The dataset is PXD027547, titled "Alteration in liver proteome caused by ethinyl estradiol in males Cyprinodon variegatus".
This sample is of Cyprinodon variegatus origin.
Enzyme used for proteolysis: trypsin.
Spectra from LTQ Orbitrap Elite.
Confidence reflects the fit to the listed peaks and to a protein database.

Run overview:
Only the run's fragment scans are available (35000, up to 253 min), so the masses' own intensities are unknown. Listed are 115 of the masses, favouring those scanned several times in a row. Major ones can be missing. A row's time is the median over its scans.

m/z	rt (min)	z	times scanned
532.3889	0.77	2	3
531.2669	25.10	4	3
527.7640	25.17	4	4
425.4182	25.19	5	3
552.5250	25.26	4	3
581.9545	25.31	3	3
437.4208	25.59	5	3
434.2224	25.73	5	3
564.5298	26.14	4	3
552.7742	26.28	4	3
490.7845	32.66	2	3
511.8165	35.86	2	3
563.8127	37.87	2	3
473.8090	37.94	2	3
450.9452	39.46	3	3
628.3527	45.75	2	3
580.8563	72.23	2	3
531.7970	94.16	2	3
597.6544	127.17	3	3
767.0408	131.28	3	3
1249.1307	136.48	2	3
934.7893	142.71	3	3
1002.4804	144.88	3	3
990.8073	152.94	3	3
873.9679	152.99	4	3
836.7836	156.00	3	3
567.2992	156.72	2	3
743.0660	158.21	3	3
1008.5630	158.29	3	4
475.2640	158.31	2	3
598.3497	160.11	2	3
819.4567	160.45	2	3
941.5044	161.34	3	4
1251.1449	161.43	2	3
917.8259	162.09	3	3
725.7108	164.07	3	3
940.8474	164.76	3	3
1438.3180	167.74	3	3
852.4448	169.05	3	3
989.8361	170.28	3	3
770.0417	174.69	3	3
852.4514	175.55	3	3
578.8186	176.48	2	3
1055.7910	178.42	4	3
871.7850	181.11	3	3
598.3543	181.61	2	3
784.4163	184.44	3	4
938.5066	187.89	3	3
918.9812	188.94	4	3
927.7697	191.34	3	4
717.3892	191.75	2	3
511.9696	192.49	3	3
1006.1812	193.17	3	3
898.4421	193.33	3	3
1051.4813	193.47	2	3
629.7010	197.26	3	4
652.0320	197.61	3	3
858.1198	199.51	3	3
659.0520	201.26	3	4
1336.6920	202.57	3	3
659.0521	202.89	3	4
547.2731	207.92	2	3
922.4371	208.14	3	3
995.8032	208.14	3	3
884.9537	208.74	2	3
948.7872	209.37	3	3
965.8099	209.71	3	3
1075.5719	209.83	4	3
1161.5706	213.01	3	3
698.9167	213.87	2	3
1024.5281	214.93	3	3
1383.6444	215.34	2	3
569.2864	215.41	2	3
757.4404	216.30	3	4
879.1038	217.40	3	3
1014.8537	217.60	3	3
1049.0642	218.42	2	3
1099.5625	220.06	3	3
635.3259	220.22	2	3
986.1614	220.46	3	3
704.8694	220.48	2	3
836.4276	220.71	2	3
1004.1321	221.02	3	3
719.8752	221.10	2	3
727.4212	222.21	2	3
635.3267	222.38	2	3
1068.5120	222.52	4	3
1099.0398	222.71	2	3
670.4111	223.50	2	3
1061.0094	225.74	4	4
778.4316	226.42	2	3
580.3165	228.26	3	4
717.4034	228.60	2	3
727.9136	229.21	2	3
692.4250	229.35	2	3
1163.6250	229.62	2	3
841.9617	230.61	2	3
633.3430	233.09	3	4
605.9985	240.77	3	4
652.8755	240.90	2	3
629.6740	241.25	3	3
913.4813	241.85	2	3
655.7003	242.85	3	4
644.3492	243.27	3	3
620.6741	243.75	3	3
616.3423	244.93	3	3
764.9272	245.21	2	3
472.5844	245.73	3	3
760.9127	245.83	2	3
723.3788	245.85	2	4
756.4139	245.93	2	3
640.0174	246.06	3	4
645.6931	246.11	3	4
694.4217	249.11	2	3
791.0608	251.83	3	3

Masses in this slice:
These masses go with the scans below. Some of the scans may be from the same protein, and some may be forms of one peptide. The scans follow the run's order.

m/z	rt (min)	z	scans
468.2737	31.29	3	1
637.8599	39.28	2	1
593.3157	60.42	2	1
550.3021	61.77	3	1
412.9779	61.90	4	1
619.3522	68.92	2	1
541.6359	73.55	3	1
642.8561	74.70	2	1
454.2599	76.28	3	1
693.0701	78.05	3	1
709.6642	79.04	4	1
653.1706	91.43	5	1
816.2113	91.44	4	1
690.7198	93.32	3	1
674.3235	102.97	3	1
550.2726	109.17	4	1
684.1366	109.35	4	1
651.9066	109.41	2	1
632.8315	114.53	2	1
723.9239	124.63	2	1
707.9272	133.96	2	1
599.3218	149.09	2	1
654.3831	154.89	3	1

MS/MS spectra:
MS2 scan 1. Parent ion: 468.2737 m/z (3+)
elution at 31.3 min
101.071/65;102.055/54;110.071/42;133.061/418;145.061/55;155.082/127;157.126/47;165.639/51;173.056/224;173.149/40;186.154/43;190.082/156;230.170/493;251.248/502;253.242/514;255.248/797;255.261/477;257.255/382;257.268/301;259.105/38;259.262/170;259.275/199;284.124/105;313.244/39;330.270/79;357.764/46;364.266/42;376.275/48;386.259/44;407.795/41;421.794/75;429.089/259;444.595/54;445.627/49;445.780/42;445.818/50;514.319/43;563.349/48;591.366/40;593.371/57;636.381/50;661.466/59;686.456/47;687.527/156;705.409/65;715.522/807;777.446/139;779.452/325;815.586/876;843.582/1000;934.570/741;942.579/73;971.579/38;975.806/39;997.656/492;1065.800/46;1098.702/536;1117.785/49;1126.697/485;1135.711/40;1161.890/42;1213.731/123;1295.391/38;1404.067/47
Annotated peaks: y1 at 133.061; y2 at 190.082; b2 at 715.522; b3 at 843.582; b5 at 997.656; b6 at 1126.697; b7 at 1213.731; y2-NH3 at 173.056; y3-H2O at 259.105; a1 at 330.270; a2 at 687.527; a3 at 815.586; a6 at 1098.702; PGE internal at 284.124; immonium Q at 101.071; immonium E at 102.055; whole tag at 230.170
Match: K[TMT6plex]K[TMT6plex]QPGESGN (85%)
Source protein: Glycogen [starch] synthase (A0A3Q2EEA0)

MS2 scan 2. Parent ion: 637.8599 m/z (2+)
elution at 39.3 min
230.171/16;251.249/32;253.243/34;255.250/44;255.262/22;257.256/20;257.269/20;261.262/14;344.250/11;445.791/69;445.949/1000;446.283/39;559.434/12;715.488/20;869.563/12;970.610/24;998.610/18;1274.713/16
Compared with scan 1, the neutral mass is about 128.09 Da lighter. Shifted by that mass: that scan's b3 to 715.488 (b2 here), b5 to 869.563 (b4 here), b6 to 998.610 (b5 here).
Annotated peaks: b2 at 715.488; b4 at 869.563; b5 at 998.610; a1 at 559.434; a5 at 970.610; prec at 1274.713; whole tag at 230.171
Match: [TMT6plex]-K[TMT6plex]QPGESGN (90%)
Source protein: Glycogen [starch] synthase (A0A3Q2EEA0)

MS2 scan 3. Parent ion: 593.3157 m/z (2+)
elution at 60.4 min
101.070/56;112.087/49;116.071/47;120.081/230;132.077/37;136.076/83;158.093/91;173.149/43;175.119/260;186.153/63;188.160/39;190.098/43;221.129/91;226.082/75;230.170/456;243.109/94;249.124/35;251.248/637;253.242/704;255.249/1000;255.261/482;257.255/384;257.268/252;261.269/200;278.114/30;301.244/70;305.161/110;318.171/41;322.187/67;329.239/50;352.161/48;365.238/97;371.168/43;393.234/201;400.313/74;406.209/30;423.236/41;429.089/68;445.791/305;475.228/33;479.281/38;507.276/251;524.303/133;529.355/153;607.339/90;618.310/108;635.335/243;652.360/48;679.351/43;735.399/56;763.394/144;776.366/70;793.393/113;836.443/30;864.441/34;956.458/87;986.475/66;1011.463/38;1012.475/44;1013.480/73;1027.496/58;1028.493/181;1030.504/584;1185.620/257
Annotated peaks: y1 at 175.119; y2 at 322.187; y3 at 423.236; y5 at 679.351; y6 at 793.393; b1 at 393.234; b2 at 507.276; b3 at 635.335; b4 at 763.394; b5 at 864.441; y1-NH3 at 158.093; y2-NH3 at 305.161; y3-NH3 at 406.209; y6-NH3 at 776.366; b3-NH3 at 618.310; a1 at 365.238; a2 at 479.281; a3 at 607.339; a4 at 735.399; a5 at 836.443; prec at 1185.620; NQQ internal at 371.168; immonium Q at 101.070; immonium R-NH3 at 112.087; immonium F at 120.081; immonium Y at 136.076; whole tag at 230.170
Match: [TMT6plex]-YNQQTFR (99%)
Source protein: Rho GDP-dissociation inhibitor 1 (ARHGDIA, A0A3Q2D1W6)

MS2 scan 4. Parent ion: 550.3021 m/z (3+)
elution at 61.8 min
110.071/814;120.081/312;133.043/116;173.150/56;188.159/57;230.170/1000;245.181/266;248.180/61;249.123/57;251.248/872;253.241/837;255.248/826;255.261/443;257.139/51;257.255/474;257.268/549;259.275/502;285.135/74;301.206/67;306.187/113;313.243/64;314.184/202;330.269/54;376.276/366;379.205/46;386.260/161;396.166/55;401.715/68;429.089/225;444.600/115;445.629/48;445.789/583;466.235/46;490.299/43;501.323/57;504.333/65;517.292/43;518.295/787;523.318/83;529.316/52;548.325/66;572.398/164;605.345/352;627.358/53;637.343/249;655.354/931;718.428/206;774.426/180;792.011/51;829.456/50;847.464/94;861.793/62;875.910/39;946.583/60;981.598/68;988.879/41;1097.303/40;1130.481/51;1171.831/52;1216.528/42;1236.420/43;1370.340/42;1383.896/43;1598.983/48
Annotated peaks: y1 at 376.276; y3 at 548.325; y4 at 605.345; y5 at 718.428; y6 at 847.464; b2 at 518.295; b3 at 655.354; b4²⁺ at 401.715; b5²⁺ at 466.235; y6-H2O at 829.456; b3-H2O at 637.343; a1 at 133.043; a2 at 490.299; a3 at 627.358; immonium H at 110.071; immonium F at 120.081; whole tag at 230.170
Match: C[Carbamidomethyl]K[TMT6plex]HFELGGDK[TMT6plex] (99%)
Source protein: 60S ribosomal protein L36a (A0A3Q2DRK3)

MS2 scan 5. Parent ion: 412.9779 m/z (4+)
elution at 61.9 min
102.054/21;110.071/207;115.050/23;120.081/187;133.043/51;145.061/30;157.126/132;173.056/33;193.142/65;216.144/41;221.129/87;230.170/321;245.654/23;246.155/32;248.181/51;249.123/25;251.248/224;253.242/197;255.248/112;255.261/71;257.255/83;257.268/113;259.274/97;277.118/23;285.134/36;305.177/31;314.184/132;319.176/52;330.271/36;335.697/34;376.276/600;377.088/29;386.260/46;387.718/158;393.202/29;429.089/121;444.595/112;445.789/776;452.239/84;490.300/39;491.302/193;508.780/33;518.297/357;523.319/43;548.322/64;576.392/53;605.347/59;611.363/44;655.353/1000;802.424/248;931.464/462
The same neutral mass as scan 4, at another charge and at about the same time. Shared peaks include that scan's b2, b3, y1, y3 and y4.
Annotated peaks: y1 at 376.276; y2 at 491.302; y2²⁺ at 246.155; y3 at 548.322; y4 at 605.347; b2 at 518.297; b3 at 655.353; b4 at 802.424; b5 at 931.464; b3-H2O²⁺ at 319.176; b4-NH3²⁺ at 393.202; a1 at 133.043; a2 at 490.300; GG internal at 115.050; GD-CO internal at 145.061; GD internal at 173.056; FE-CO internal at 249.123; FE internal at 277.118; HF internal at 285.134; immonium E at 102.054; immonium H at 110.071; immonium F at 120.081; whole tag at 230.170
Match: C[Carbamidomethyl]K[TMT6plex]HFELGGDK[TMT6plex] (99%)
Source protein: 60S ribosomal protein L36a (A0A3Q2DRK3)

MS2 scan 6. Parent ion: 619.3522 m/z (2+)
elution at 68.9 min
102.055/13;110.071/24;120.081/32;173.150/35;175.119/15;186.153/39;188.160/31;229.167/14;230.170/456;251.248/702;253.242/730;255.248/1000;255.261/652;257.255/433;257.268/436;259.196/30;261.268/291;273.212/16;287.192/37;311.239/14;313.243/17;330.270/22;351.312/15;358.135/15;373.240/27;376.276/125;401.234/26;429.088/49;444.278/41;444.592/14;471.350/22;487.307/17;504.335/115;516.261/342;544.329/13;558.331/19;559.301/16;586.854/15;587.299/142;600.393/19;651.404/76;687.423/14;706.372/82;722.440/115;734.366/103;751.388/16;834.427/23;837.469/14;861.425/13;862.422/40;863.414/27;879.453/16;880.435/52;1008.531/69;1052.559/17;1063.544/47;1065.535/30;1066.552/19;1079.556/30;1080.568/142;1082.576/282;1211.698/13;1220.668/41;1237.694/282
Annotated peaks: y1 at 376.276; y2 at 504.335; y3 at 651.404; y4 at 722.440; y5 at 837.469; b1 at 287.192; b2 at 401.234; b3 at 516.261; b4 at 587.299; b5 at 734.366; b6 at 862.422; y2-NH3 at 487.307; a1 at 259.196; a2 at 373.240; a4 at 559.301; a5 at 706.372; a6 at 834.427; prec at 1237.694; immonium F at 120.081; whole tag at 230.170
Match: [TMT6plex]-GNDAFQK[TMT6plex] (99%)
Source protein: Stress-induced-phosphoprotein 1 (A0A3Q2DAR3)

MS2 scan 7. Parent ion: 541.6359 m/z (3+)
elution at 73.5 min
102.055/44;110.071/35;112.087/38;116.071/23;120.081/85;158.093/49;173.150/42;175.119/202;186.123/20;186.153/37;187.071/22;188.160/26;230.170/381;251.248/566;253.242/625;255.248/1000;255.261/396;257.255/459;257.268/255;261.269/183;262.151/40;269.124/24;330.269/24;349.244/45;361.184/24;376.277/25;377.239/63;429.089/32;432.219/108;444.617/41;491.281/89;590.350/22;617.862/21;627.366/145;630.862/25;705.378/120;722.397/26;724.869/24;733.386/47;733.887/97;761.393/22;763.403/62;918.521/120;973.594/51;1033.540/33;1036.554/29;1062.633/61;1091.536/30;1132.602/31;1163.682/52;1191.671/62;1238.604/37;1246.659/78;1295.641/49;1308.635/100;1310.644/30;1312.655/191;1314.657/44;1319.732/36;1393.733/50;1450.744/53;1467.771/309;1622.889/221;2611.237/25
Annotated peaks: y1 at 175.119; y3 at 361.184; y4 at 432.219; y6 at 918.521; y7 at 1033.540; y9 at 1246.659; b1 at 377.239; b2 at 491.281; b3 at 590.350; b4 at 705.378; b5 at 1062.633; b6 at 1191.671; b8 at 1319.732; y1-NH3 at 158.093; a1 at 349.244; a6 at 1163.682; prec at 1622.889; immonium E at 102.055; immonium R-NH3 at 112.087; immonium F at 120.081; whole tag at 230.170
Match: [TMT6plex]-FNVDK[TMT6plex]EAGER (99%)
Source protein: Glycogen [starch] synthase (A0A3Q2EEA0)

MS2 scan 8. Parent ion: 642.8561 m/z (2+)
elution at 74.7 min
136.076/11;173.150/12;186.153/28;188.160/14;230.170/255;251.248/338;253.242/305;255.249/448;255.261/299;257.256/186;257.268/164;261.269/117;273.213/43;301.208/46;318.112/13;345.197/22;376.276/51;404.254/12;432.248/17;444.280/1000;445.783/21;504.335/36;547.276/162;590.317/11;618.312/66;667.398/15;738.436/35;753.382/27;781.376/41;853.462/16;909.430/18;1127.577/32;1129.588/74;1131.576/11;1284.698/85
Annotated peaks: y1 at 376.276; y2 at 504.335; y3 at 667.398; y4 at 738.436; y5 at 853.462; b1 at 301.208; b2 at 432.248; b3 at 547.276; b4 at 618.312; b5 at 781.376; b6 at 909.430; a1 at 273.213; a2 at 404.254; a4 at 590.317; a5 at 753.382; prec at 1284.698; immonium Y at 136.076; whole tag at 230.170
Match: [TMT6plex]-AMDAYQK[TMT6plex] (90%)
Source protein: Stress-induced-phosphoprotein 1 (A0A3Q2DAR3)

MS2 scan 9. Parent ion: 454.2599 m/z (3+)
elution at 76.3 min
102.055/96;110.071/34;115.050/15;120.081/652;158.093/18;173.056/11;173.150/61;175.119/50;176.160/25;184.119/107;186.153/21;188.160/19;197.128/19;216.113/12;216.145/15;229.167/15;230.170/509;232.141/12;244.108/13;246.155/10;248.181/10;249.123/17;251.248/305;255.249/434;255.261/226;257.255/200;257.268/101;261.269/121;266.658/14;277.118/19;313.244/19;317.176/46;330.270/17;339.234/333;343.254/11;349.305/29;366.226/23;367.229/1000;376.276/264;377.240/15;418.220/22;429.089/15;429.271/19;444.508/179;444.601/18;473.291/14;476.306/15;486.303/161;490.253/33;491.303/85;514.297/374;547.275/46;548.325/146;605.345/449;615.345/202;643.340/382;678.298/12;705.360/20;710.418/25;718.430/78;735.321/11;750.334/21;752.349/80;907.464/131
Against scan 5, this peptide measures about 288.12 Da lighter. Recurring here: scan 5's y1, y2, y2²⁺, y3 and y4. Moved by the same mass: scan 5's b3 to 367.229 (b1 here), b4 to 514.297 (b2 here), b5 to 643.340 (b3 here).
Annotated peaks: y1 at 376.276; y2 at 491.303; y2²⁺ at 246.155; y3 at 548.325; y4 at 605.345; y5 at 718.430; b1 at 367.229; b1²⁺ at 184.119; b2 at 514.297; b3 at 643.340; y2-H2O at 473.291; a1 at 339.234; a2 at 486.303; a3 at 615.345; GG internal at 115.050; GD internal at 173.056; FE-CO internal at 249.123; FE internal at 277.118; immonium E at 102.055; immonium H at 110.071; immonium F at 120.081; whole tag at 230.170
Match: [TMT6plex]-HFELGGDK[TMT6plex] (99%)
Source protein: 60S ribosomal protein L36a (A0A3Q2DRK3)

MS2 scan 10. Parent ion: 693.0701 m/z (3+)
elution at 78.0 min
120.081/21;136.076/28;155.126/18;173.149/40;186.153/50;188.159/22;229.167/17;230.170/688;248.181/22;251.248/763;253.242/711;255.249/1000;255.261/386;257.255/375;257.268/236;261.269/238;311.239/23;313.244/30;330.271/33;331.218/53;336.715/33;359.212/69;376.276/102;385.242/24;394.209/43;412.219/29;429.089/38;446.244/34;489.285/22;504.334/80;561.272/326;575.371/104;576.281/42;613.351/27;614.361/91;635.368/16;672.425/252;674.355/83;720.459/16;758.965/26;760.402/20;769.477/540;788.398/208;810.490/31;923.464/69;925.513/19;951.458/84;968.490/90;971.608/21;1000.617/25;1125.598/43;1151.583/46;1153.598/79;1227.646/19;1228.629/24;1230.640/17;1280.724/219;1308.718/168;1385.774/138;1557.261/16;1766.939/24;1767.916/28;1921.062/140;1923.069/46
Annotated peaks: y1 at 376.276; y2 at 504.334; y3 at 575.371; y4 at 672.425; y4²⁺ at 336.715; y5 at 769.477; y5²⁺ at 385.242; y9²⁺ at 758.965; b1 at 359.212; b2 at 446.244; b3 at 561.272; b4 at 674.355; b5 at 788.398; b6 at 951.458; b7 at 1308.718; a1 at 331.218; a5 at 760.402; a6 at 923.464; a7 at 1280.724; PPAQ internal at 394.209; NYK[TMT6plex] internal at 635.368; immonium Y at 136.076; whole tag at 230.170
Match: [TMT6plex]-ESDINYK[TMT6plex]PPAQK[TMT6plex] (99%)
Source protein: Rho GDP-dissociation inhibitor 1 (ARHGDIA, A0A3Q2D1W6)

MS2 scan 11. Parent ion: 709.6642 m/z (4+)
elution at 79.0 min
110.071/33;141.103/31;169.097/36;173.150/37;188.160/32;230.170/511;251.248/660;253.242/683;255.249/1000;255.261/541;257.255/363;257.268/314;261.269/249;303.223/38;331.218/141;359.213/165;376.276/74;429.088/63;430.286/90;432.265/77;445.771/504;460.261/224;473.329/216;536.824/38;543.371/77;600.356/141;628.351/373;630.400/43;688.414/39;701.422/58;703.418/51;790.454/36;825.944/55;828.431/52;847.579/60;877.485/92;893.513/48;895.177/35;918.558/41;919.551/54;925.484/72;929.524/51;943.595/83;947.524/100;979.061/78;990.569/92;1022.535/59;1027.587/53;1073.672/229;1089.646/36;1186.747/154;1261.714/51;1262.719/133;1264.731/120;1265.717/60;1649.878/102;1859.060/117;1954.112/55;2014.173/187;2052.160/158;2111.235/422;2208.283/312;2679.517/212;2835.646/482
Annotated peaks: y1 at 376.276; y3 at 847.579; y5 at 1073.672; y6 at 1186.747; y11 at 2014.173; y12 at 2111.235; y13 at 2208.283; b1 at 359.213; b2 at 460.261; b4 at 628.351; b11 at 1649.878; a1 at 331.218; a2 at 432.265; a4 at 600.356; prec at 2835.646; PK[TMT6plex]EED internal at 828.431; PPK[TMT6plex]EED internal at 925.484; whole tag at 230.170
Match: [TMT6plex]-ETPAPPPK[TMT6plex]EEDLPENK[TMT6plex]K[TMT6plex] (99%)
Source protein: Stress-induced-phosphoprotein 1 (A0A3Q2DAR3)

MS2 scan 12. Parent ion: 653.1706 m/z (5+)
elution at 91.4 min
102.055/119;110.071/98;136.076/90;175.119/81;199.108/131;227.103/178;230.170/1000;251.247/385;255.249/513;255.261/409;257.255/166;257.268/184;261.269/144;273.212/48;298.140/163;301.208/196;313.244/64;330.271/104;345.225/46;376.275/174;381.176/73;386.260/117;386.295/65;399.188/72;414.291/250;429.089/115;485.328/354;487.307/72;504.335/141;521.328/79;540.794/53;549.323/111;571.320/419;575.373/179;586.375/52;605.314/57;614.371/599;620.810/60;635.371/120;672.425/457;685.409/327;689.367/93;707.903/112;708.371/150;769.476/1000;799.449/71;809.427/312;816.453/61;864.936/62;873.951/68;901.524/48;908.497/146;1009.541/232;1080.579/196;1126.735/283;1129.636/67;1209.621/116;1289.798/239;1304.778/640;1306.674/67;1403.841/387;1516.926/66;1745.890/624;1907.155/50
Compared with scan 10, the neutral mass is about 1184.63 Da heavier. The peaks in common include that scan's y1, y2, y3, y4 and y5. Moved by the same mass: scan 10's b3 to 1745.890 (b12 here).
Annotated peaks: y1 at 376.275; y2 at 504.335; y3 at 575.373; y4 at 672.425; y5 at 769.476; y6 at 1126.735; y7 at 1289.798; y8 at 1403.841; y9 at 1516.926; b1 at 301.208; b2 at 414.291; b3 at 485.328; b4 at 614.371; b5 at 685.409; b6 at 799.449; b9²⁺ at 707.903; b12 at 1745.890; y2-NH3 at 487.307; b12-NH3²⁺ at 864.936; a1 at 273.212; a2 at 386.295; a4 at 586.375; YK[TMT6plex] internal at 521.328; NYK[TMT6plex] internal at 635.371; K[TMT6plex]ESD internal at 689.367; immonium E at 102.055; immonium Y at 136.076; whole tag at 230.170
Match: [TMT6plex]-AIAEANEEK[TMT6plex]ESDINYK[TMT6plex]PPAQK[TMT6plex] (99%)
Source protein: Rho GDP-dissociation inhibitor 1 (ARHGDIA, A0A3Q2D1W6)

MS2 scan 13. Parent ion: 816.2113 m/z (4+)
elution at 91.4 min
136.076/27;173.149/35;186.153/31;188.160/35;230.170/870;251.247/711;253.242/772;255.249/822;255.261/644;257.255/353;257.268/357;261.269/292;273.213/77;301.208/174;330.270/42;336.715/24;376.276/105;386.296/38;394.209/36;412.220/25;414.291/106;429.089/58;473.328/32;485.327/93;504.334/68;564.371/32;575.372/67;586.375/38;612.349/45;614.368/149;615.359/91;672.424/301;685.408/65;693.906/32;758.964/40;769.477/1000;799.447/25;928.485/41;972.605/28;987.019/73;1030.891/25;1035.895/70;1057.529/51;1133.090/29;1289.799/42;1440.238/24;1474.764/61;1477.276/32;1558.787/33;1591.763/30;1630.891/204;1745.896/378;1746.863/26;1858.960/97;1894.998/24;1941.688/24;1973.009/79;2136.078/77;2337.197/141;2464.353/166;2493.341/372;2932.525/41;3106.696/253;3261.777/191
The same neutral mass as scan 12, in a different charge state and at about the same time. Recurring here: scan 12's b6, b12, y1, y2, y3, y4, y5 and y7.
Annotated peaks: y1 at 376.276; y2 at 504.334; y3 at 575.372; y4 at 672.424; y4²⁺ at 336.715; y5 at 769.477; y7 at 1289.799; y9²⁺ at 758.964; b1 at 301.208; b2 at 414.291; b3 at 485.327; b4 at 614.368; b5 at 685.408; b6 at 799.447; b7 at 928.485; b8 at 1057.529; b12 at 1745.896; b13 at 1858.960; b14 at 1973.009; b14²⁺ at 987.019; b15 at 2136.078; b16 at 2493.341; y8-NH3²⁺ at 693.906; a1 at 273.213; a2 at 386.296; a4 at 586.375; PPAQ internal at 394.209; immonium Y at 136.076; whole tag at 230.170
Match: [TMT6plex]-AIAEANEEK[TMT6plex]ESDINYK[TMT6plex]PPAQK[TMT6plex] (99%)
Source protein: Rho GDP-dissociation inhibitor 1 (ARHGDIA, A0A3Q2D1W6)

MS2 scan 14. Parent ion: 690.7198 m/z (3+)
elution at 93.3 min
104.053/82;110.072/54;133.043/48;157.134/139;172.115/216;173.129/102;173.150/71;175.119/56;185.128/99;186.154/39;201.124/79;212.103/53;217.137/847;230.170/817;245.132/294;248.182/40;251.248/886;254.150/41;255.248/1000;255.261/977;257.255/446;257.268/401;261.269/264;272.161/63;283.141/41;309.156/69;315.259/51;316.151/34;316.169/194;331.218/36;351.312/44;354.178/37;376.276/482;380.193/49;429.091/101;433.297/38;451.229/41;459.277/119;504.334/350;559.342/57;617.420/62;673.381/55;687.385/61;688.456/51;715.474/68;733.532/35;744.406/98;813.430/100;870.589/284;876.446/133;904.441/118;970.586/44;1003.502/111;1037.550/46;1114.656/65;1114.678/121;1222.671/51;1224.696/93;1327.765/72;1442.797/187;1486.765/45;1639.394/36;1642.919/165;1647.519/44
Annotated peaks: y1 at 376.276; y2 at 504.334; y3 at 617.420; y4 at 688.456; y7 at 970.586; b1 at 331.218; b2 at 459.277; b4 at 687.385; b5 at 744.406; b6 at 904.441; b7 at 1003.502; a6 at 876.446; immonium C(cam) at 133.043; whole tag at 230.170
Match: [TMT6plex]-TQVEGC[Carbamidomethyl]VPPNAAIQK[TMT6plex] (90%)
Source protein: Glycogen [starch] synthase (A0A3Q2EEA0)

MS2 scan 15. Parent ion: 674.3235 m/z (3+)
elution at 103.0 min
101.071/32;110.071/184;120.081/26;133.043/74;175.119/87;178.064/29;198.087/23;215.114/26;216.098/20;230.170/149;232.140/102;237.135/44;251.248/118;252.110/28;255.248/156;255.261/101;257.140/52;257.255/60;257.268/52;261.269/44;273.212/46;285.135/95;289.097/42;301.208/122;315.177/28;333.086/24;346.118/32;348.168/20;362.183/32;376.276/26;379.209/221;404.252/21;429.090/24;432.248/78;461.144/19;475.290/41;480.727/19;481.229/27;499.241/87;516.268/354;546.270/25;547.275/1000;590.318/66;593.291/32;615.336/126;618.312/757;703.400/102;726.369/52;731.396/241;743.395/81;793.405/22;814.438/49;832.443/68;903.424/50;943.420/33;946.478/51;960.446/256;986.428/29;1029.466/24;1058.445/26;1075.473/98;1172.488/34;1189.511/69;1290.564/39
Annotated peaks: y1 at 175.119; y2 at 232.140; y3 at 379.209; y4 at 516.268; y5 at 615.336; y6 at 743.395; y7 at 903.424; y8 at 960.446; y8²⁺ at 480.727; y9 at 1075.473; y10 at 1189.511; y11 at 1290.564; b1 at 301.208; b2 at 432.248; b3 at 547.275; b4 at 618.312; b5 at 731.396; b6 at 832.443; b7 at 946.478; y2-NH3 at 215.114; y3-NH3 at 362.183; y4-NH3 at 499.241; y6-NH3 at 726.369; y8-NH3 at 943.420; y9-NH3 at 1058.445; y10-NH3 at 1172.488; b6-H2O at 814.438; a1 at 273.212; a2 at 404.252; a4 at 590.318; a5 at 703.400; TN-H2O internal at 198.087; TN internal at 216.098; VH internal at 237.135; HF-CO internal at 257.140; HF internal at 285.135; C[Carbamidomethyl]Q internal at 289.097; N[Deamidated]GC[Carbamidomethyl] internal at 333.086; GC[Carbamidomethyl]Q internal at 346.118; N[Deamidated]GC[Carbamidomethyl]Q internal at 461.144; immonium Q at 101.071; immonium H at 110.071; immonium F at 120.081; immonium C(cam) at 133.043; whole tag at 230.170
Match: [TMT6plex]-AMDALTNN[Deamidated]GC[Carbamidomethyl]QVHFGR (99%)
Source protein: Glycogen [starch] synthase (A0A3Q2EEA0)

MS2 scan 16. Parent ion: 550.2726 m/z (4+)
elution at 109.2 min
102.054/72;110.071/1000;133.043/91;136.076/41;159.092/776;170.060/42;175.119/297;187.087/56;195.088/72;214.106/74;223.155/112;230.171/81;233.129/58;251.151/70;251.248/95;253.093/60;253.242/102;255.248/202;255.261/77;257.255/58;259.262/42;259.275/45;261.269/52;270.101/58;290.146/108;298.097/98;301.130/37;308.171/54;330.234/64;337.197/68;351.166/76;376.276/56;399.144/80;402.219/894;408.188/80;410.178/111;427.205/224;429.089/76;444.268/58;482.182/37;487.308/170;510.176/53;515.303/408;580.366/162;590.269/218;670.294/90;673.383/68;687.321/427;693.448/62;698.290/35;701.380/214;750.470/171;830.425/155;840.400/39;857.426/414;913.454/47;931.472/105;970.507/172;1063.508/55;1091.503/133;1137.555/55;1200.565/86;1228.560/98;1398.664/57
Annotated peaks: y1 at 175.119; y2 at 290.146; y3 at 427.205; y3²⁺ at 214.106; y4 at 590.269; y5 at 687.321; y7 at 857.426; y8 at 970.507; b2 at 402.219; b3 at 515.303; b4 at 701.380; b5 at 830.425; b6 at 931.472; b7 at 1091.503; b8 at 1228.560; b10 at 1398.664; y3-NH3 at 410.178; y5-NH3 at 670.294; y7-NH3 at 840.400; b6-H2O at 913.454; a3 at 487.308; a4 at 673.383; a7 at 1063.508; a8 at 1200.565; HI-CO internal at 223.155; HI internal at 251.151; HD internal at 253.093; C[Carbamidomethyl]H-CO internal at 270.101; C[Carbamidomethyl]H internal at 298.097; YH internal at 301.130; HIG internal at 308.171; TC[Carbamidomethyl]H internal at 399.144; immonium E at 102.054; immonium H at 110.071; immonium C(cam) at 133.043; immonium Y at 136.076; immonium W at 159.092; whole tag at 230.171
Match: [TMT6plex]-GDLWETC[Carbamidomethyl]HIGLPYHDR (99%)
Source protein: Glycogen [starch] synthase (A0A3Q2EEA0)

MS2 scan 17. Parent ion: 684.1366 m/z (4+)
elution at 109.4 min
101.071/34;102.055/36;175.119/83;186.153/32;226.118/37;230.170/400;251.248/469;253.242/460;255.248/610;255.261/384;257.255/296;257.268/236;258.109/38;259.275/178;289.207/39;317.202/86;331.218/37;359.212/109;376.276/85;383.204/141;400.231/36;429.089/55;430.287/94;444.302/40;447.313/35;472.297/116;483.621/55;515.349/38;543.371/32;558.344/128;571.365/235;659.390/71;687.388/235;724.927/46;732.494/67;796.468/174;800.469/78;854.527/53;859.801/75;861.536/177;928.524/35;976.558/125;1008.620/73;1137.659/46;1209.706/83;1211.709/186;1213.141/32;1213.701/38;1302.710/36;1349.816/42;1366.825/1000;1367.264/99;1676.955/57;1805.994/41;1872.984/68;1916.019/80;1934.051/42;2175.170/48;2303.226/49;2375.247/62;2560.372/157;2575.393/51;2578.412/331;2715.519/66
Annotated peaks: y1 at 376.276; y4 at 732.494; y5 at 861.536; y6 at 976.558; y8²⁺ at 724.927; y8³⁺ at 483.621; y10 at 1676.955; y11 at 1805.994; y12 at 1934.051; b1 at 317.202; b2 at 430.287; b3 at 558.344; b4 at 687.388; b5 at 800.469; b6 at 928.524; b12 at 1872.984; y2-NH3 at 515.349; a1 at 289.207; a4 at 659.390; prec²⁺ at 1367.264; immonium Q at 101.071; immonium E at 102.055; whole tag at 230.170
Match: [TMT6plex]-SLQEIQELDK[TMT6plex]DDESLRK[TMT6plex] (99%)
Source protein: Rho GDP-dissociation inhibitor 1 (ARHGDIA, A0A3Q2D1W6)

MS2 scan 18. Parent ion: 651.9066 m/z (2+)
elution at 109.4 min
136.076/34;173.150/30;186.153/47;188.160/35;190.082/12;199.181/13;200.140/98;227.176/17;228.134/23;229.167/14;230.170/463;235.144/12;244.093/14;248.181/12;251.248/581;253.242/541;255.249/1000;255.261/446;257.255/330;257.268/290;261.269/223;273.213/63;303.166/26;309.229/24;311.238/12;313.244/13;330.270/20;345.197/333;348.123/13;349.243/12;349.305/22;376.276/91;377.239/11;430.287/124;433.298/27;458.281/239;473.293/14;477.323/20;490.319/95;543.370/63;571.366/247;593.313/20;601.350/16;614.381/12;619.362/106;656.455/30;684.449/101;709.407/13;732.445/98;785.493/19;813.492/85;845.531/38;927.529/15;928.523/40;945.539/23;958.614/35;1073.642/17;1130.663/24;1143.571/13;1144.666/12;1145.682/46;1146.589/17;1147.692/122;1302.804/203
Annotated peaks: y1 at 376.276; y2 at 490.319; y3 at 619.362; y4 at 732.445; y5 at 845.531; y6 at 958.614; b1 at 345.197; b2 at 458.281; b3 at 571.366; b4 at 684.449; b5 at 813.492; b6 at 927.529; y2-NH3 at 473.293; y3-H2O at 601.350; a2 at 430.287; a3 at 543.370; a4 at 656.455; a5 at 785.493; prec at 1302.804; whole tag at 230.170
Match: [TMT6plex]-DLLLENK[TMT6plex] (95%)
Source protein: 60S acidic ribosomal protein P0 (A0A3Q2G9M8)

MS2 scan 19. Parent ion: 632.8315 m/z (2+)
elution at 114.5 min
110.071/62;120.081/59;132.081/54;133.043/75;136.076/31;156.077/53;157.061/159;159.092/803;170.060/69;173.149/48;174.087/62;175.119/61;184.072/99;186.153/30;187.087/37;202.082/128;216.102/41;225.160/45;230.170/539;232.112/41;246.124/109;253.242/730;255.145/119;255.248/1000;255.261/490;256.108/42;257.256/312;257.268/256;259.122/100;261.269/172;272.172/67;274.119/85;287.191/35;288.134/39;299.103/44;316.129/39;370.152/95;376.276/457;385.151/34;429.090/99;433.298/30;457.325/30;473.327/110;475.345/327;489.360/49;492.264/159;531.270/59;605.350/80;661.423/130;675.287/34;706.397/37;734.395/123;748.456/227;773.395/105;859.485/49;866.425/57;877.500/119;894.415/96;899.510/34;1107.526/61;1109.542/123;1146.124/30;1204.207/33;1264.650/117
Annotated peaks: y1 at 175.119; y2 at 272.172; y4 at 531.270; y6 at 773.395; b2 at 492.264; b3 at 605.350; b4 at 734.395; b5 at 894.415; y2-NH3 at 255.145; a4 at 706.397; a5 at 866.425; prec at 1264.650; immonium F at 120.081; immonium C(cam) at 133.043; whole tag at 230.170
Match: [TMT6plex]-FDLEC[Carbamidomethyl]VPR (90%)
Source protein: Chromosome 11 open reading frame 68 (A0A3Q2EL49)

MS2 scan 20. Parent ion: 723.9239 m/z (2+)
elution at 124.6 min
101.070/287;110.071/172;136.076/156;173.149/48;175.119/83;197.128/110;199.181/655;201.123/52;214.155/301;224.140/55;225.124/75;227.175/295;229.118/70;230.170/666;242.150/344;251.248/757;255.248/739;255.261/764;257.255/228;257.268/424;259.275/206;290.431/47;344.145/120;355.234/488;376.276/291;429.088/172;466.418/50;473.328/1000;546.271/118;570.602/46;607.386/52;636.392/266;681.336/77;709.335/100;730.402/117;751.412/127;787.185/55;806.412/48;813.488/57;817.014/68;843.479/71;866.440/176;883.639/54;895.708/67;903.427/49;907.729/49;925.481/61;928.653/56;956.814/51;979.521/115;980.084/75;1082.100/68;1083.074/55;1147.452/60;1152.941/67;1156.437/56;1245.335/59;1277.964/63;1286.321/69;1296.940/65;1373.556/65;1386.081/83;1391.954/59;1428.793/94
Annotated peaks: y1 at 376.276; y2 at 473.328; y3 at 636.392; y4 at 751.412; y5 at 866.440; y6 at 979.521; b2 at 227.175; b3 at 355.234; a2 at 199.181; LDD internal at 344.145; immonium Q at 101.070; immonium Y at 136.076; whole tag at 230.170
Match: IIQLLDDYPK[TMT6plex] (99%)
Source protein: 60S acidic ribosomal protein P0 (A0A3Q2G9M8)

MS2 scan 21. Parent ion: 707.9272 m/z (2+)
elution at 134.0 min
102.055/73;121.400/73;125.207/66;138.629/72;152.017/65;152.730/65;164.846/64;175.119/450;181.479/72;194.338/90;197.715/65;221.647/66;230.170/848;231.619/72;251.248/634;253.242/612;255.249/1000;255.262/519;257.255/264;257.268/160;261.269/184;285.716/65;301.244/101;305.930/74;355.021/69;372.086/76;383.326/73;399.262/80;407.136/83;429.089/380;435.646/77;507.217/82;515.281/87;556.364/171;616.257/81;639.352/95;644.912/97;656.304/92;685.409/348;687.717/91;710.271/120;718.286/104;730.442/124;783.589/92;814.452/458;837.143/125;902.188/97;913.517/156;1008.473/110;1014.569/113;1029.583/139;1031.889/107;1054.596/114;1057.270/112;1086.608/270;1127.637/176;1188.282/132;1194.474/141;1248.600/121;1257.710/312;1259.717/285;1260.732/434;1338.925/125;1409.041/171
Annotated peaks: y1 at 175.119; y6 at 730.442; y9 at 1029.583; y10 at 1086.608; b4 at 556.364; b5 at 685.409; b6 at 814.452; b7 at 913.517; b8 at 1014.569; b9 at 1127.637; a1 at 301.244; immonium E at 102.055; whole tag at 230.170
Match: [TMT6plex]-VGGLEEVTLLR (99%)
Source protein: Galectin (A0A3Q2FZV7)

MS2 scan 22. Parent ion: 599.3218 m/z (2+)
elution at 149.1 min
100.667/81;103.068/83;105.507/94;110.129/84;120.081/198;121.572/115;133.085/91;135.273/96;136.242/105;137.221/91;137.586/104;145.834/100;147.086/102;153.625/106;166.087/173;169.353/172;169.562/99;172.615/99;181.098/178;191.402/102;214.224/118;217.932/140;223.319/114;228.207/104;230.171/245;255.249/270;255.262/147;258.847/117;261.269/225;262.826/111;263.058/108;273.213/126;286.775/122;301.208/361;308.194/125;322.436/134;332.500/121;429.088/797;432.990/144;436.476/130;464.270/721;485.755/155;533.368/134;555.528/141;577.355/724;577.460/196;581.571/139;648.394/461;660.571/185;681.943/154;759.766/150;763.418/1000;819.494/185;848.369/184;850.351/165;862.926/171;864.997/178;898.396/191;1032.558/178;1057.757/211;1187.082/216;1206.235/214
Annotated peaks: y1 at 166.087; b1 at 301.208; b2 at 464.270; b3 at 577.355; b4 at 648.394; b5 at 763.418; b8 at 1032.558; a1 at 273.213; immonium F at 120.081; whole tag at 230.171
Match: [TMT6plex]-AYLADPTAF (98%)
Source protein: 60S acidic ribosomal protein P0 (A0A3Q2G9M8)

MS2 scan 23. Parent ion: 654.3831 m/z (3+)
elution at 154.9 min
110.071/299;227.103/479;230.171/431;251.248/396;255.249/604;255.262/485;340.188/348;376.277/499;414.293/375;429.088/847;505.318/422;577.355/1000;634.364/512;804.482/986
Annotated peaks: y1 at 376.277; y2 at 505.318; y3 at 634.364; b2 at 414.293; b3 at 577.355; b5 at 804.482; PE internal at 227.103; PEL internal at 340.188; whole tag at 230.171
Match: [TMT6plex]-LAYINPELALEEK[TMT6plex] (99%)
Source protein: Stress-induced-phosphoprotein 1 (A0A3Q2DAR3)

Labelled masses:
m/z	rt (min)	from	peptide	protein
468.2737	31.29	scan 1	K[TMT6plex]K[TMT6plex]QPGESGN	Glycogen [starch] synthase (A0A3Q2EEA0)
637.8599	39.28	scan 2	[TMT6plex]-K[TMT6plex]QPGESGN	Glycogen [starch] synthase (A0A3Q2EEA0)
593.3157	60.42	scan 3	[TMT6plex]-YNQQTFR	ARHGDIA
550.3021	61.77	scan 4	C[Carbamidomethyl]K[TMT6plex]HFELGGDK[TMT6plex]	60S ribosomal protein L36a (A0A3Q2DRK3)
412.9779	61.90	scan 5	C[Carbamidomethyl]K[TMT6plex]HFELGGDK[TMT6plex]	60S ribosomal protein L36a (A0A3Q2DRK3)
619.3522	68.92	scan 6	[TMT6plex]-GNDAFQK[TMT6plex]	Stress-induced-phosphoprotein 1 (A0A3Q2DAR3)
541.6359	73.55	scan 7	[TMT6plex]-FNVDK[TMT6plex]EAGER	Glycogen [starch] synthase (A0A3Q2EEA0)
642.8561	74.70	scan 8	[TMT6plex]-AMDAYQK[TMT6plex]	Stress-induced-phosphoprotein 1 (A0A3Q2DAR3)
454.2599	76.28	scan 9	[TMT6plex]-HFELGGDK[TMT6plex]	60S ribosomal protein L36a (A0A3Q2DRK3)
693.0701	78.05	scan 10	[TMT6plex]-ESDINYK[TMT6plex]PPAQK[TMT6plex]	ARHGDIA
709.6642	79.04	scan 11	[TMT6plex]-ETPAPPPK[TMT6plex]EEDLPENK[TMT6plex]K[TMT6plex]	Stress-induced-phosphoprotein 1 (A0A3Q2DAR3)
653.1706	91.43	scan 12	[TMT6plex]-AIAEANEEK[TMT6plex]ESDINYK[TMT6plex]PPAQK[TMT6plex]	ARHGDIA
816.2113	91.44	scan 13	[TMT6plex]-AIAEANEEK[TMT6plex]ESDINYK[TMT6plex]PPAQK[TMT6plex]	ARHGDIA
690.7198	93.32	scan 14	[TMT6plex]-TQVEGC[Carbamidomethyl]VPPNAAIQK[TMT6plex]	Glycogen [starch] synthase (A0A3Q2EEA0)
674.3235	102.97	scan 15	[TMT6plex]-AMDALTNN[Deamidated]GC[Carbamidomethyl]QVHFGR	Glycogen [starch] synthase (A0A3Q2EEA0)
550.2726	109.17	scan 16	[TMT6plex]-GDLWETC[Carbamidomethyl]HIGLPYHDR	Glycogen [starch] synthase (A0A3Q2EEA0)
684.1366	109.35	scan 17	[TMT6plex]-SLQEIQELDK[TMT6plex]DDESLRK[TMT6plex]	ARHGDIA
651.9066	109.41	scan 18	[TMT6plex]-DLLLENK[TMT6plex]	60S acidic ribosomal protein P0 (A0A3Q2G9M8)
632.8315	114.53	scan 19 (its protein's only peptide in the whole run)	[TMT6plex]-FDLEC[Carbamidomethyl]VPR	Chromosome 11 open reading frame 68 (A0A3Q2EL49) (rests on one peptide)
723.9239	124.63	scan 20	IIQLLDDYPK[TMT6plex]	60S acidic ribosomal protein P0 (A0A3Q2G9M8)
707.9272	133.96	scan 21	[TMT6plex]-VGGLEEVTLLR	Galectin (A0A3Q2FZV7)
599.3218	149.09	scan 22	[TMT6plex]-AYLADPTAF	60S acidic ribosomal protein P0 (A0A3Q2G9M8)
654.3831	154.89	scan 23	[TMT6plex]-LAYINPELALEEK[TMT6plex]	Stress-induced-phosphoprotein 1 (A0A3Q2DAR3)

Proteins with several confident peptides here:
- Scans 1, 2, 7, 14, 15 and 16: 6 peptides of Glycogen [starch] synthase (A0A3Q2EEA0). These scans cover residues 77-107, 133-148, 229-238 and 641-649 of its 649 residues.
- Scans 3, 10, 12, 13 and 17: 4 peptides of Rho GDP-dissociation inhibitor 1 (ARHGDIA, A0A3Q2D1W6). These scans cover residues 13-50 and 128-134 of its 205 residues.
- Scans 4, 5 and 9: 2 peptides of 60S ribosomal protein L36a (A0A3Q2DRK3). These scans cover residues 118-127 of its 143 residues.
- Scans 6, 8, 11 and 23: 4 peptides of Stress-induced-phosphoprotein 1 (A0A3Q2DAR3). These scans cover residues 207-223, 352-364, 367-373 and 447-453 of its 543 residues.
- Scans 18, 20 and 22: 3 peptides of 60S acidic ribosomal protein P0 (A0A3Q2G9M8). These scans cover residues 17-26, 100-106 and 267-275 of its 314 residues.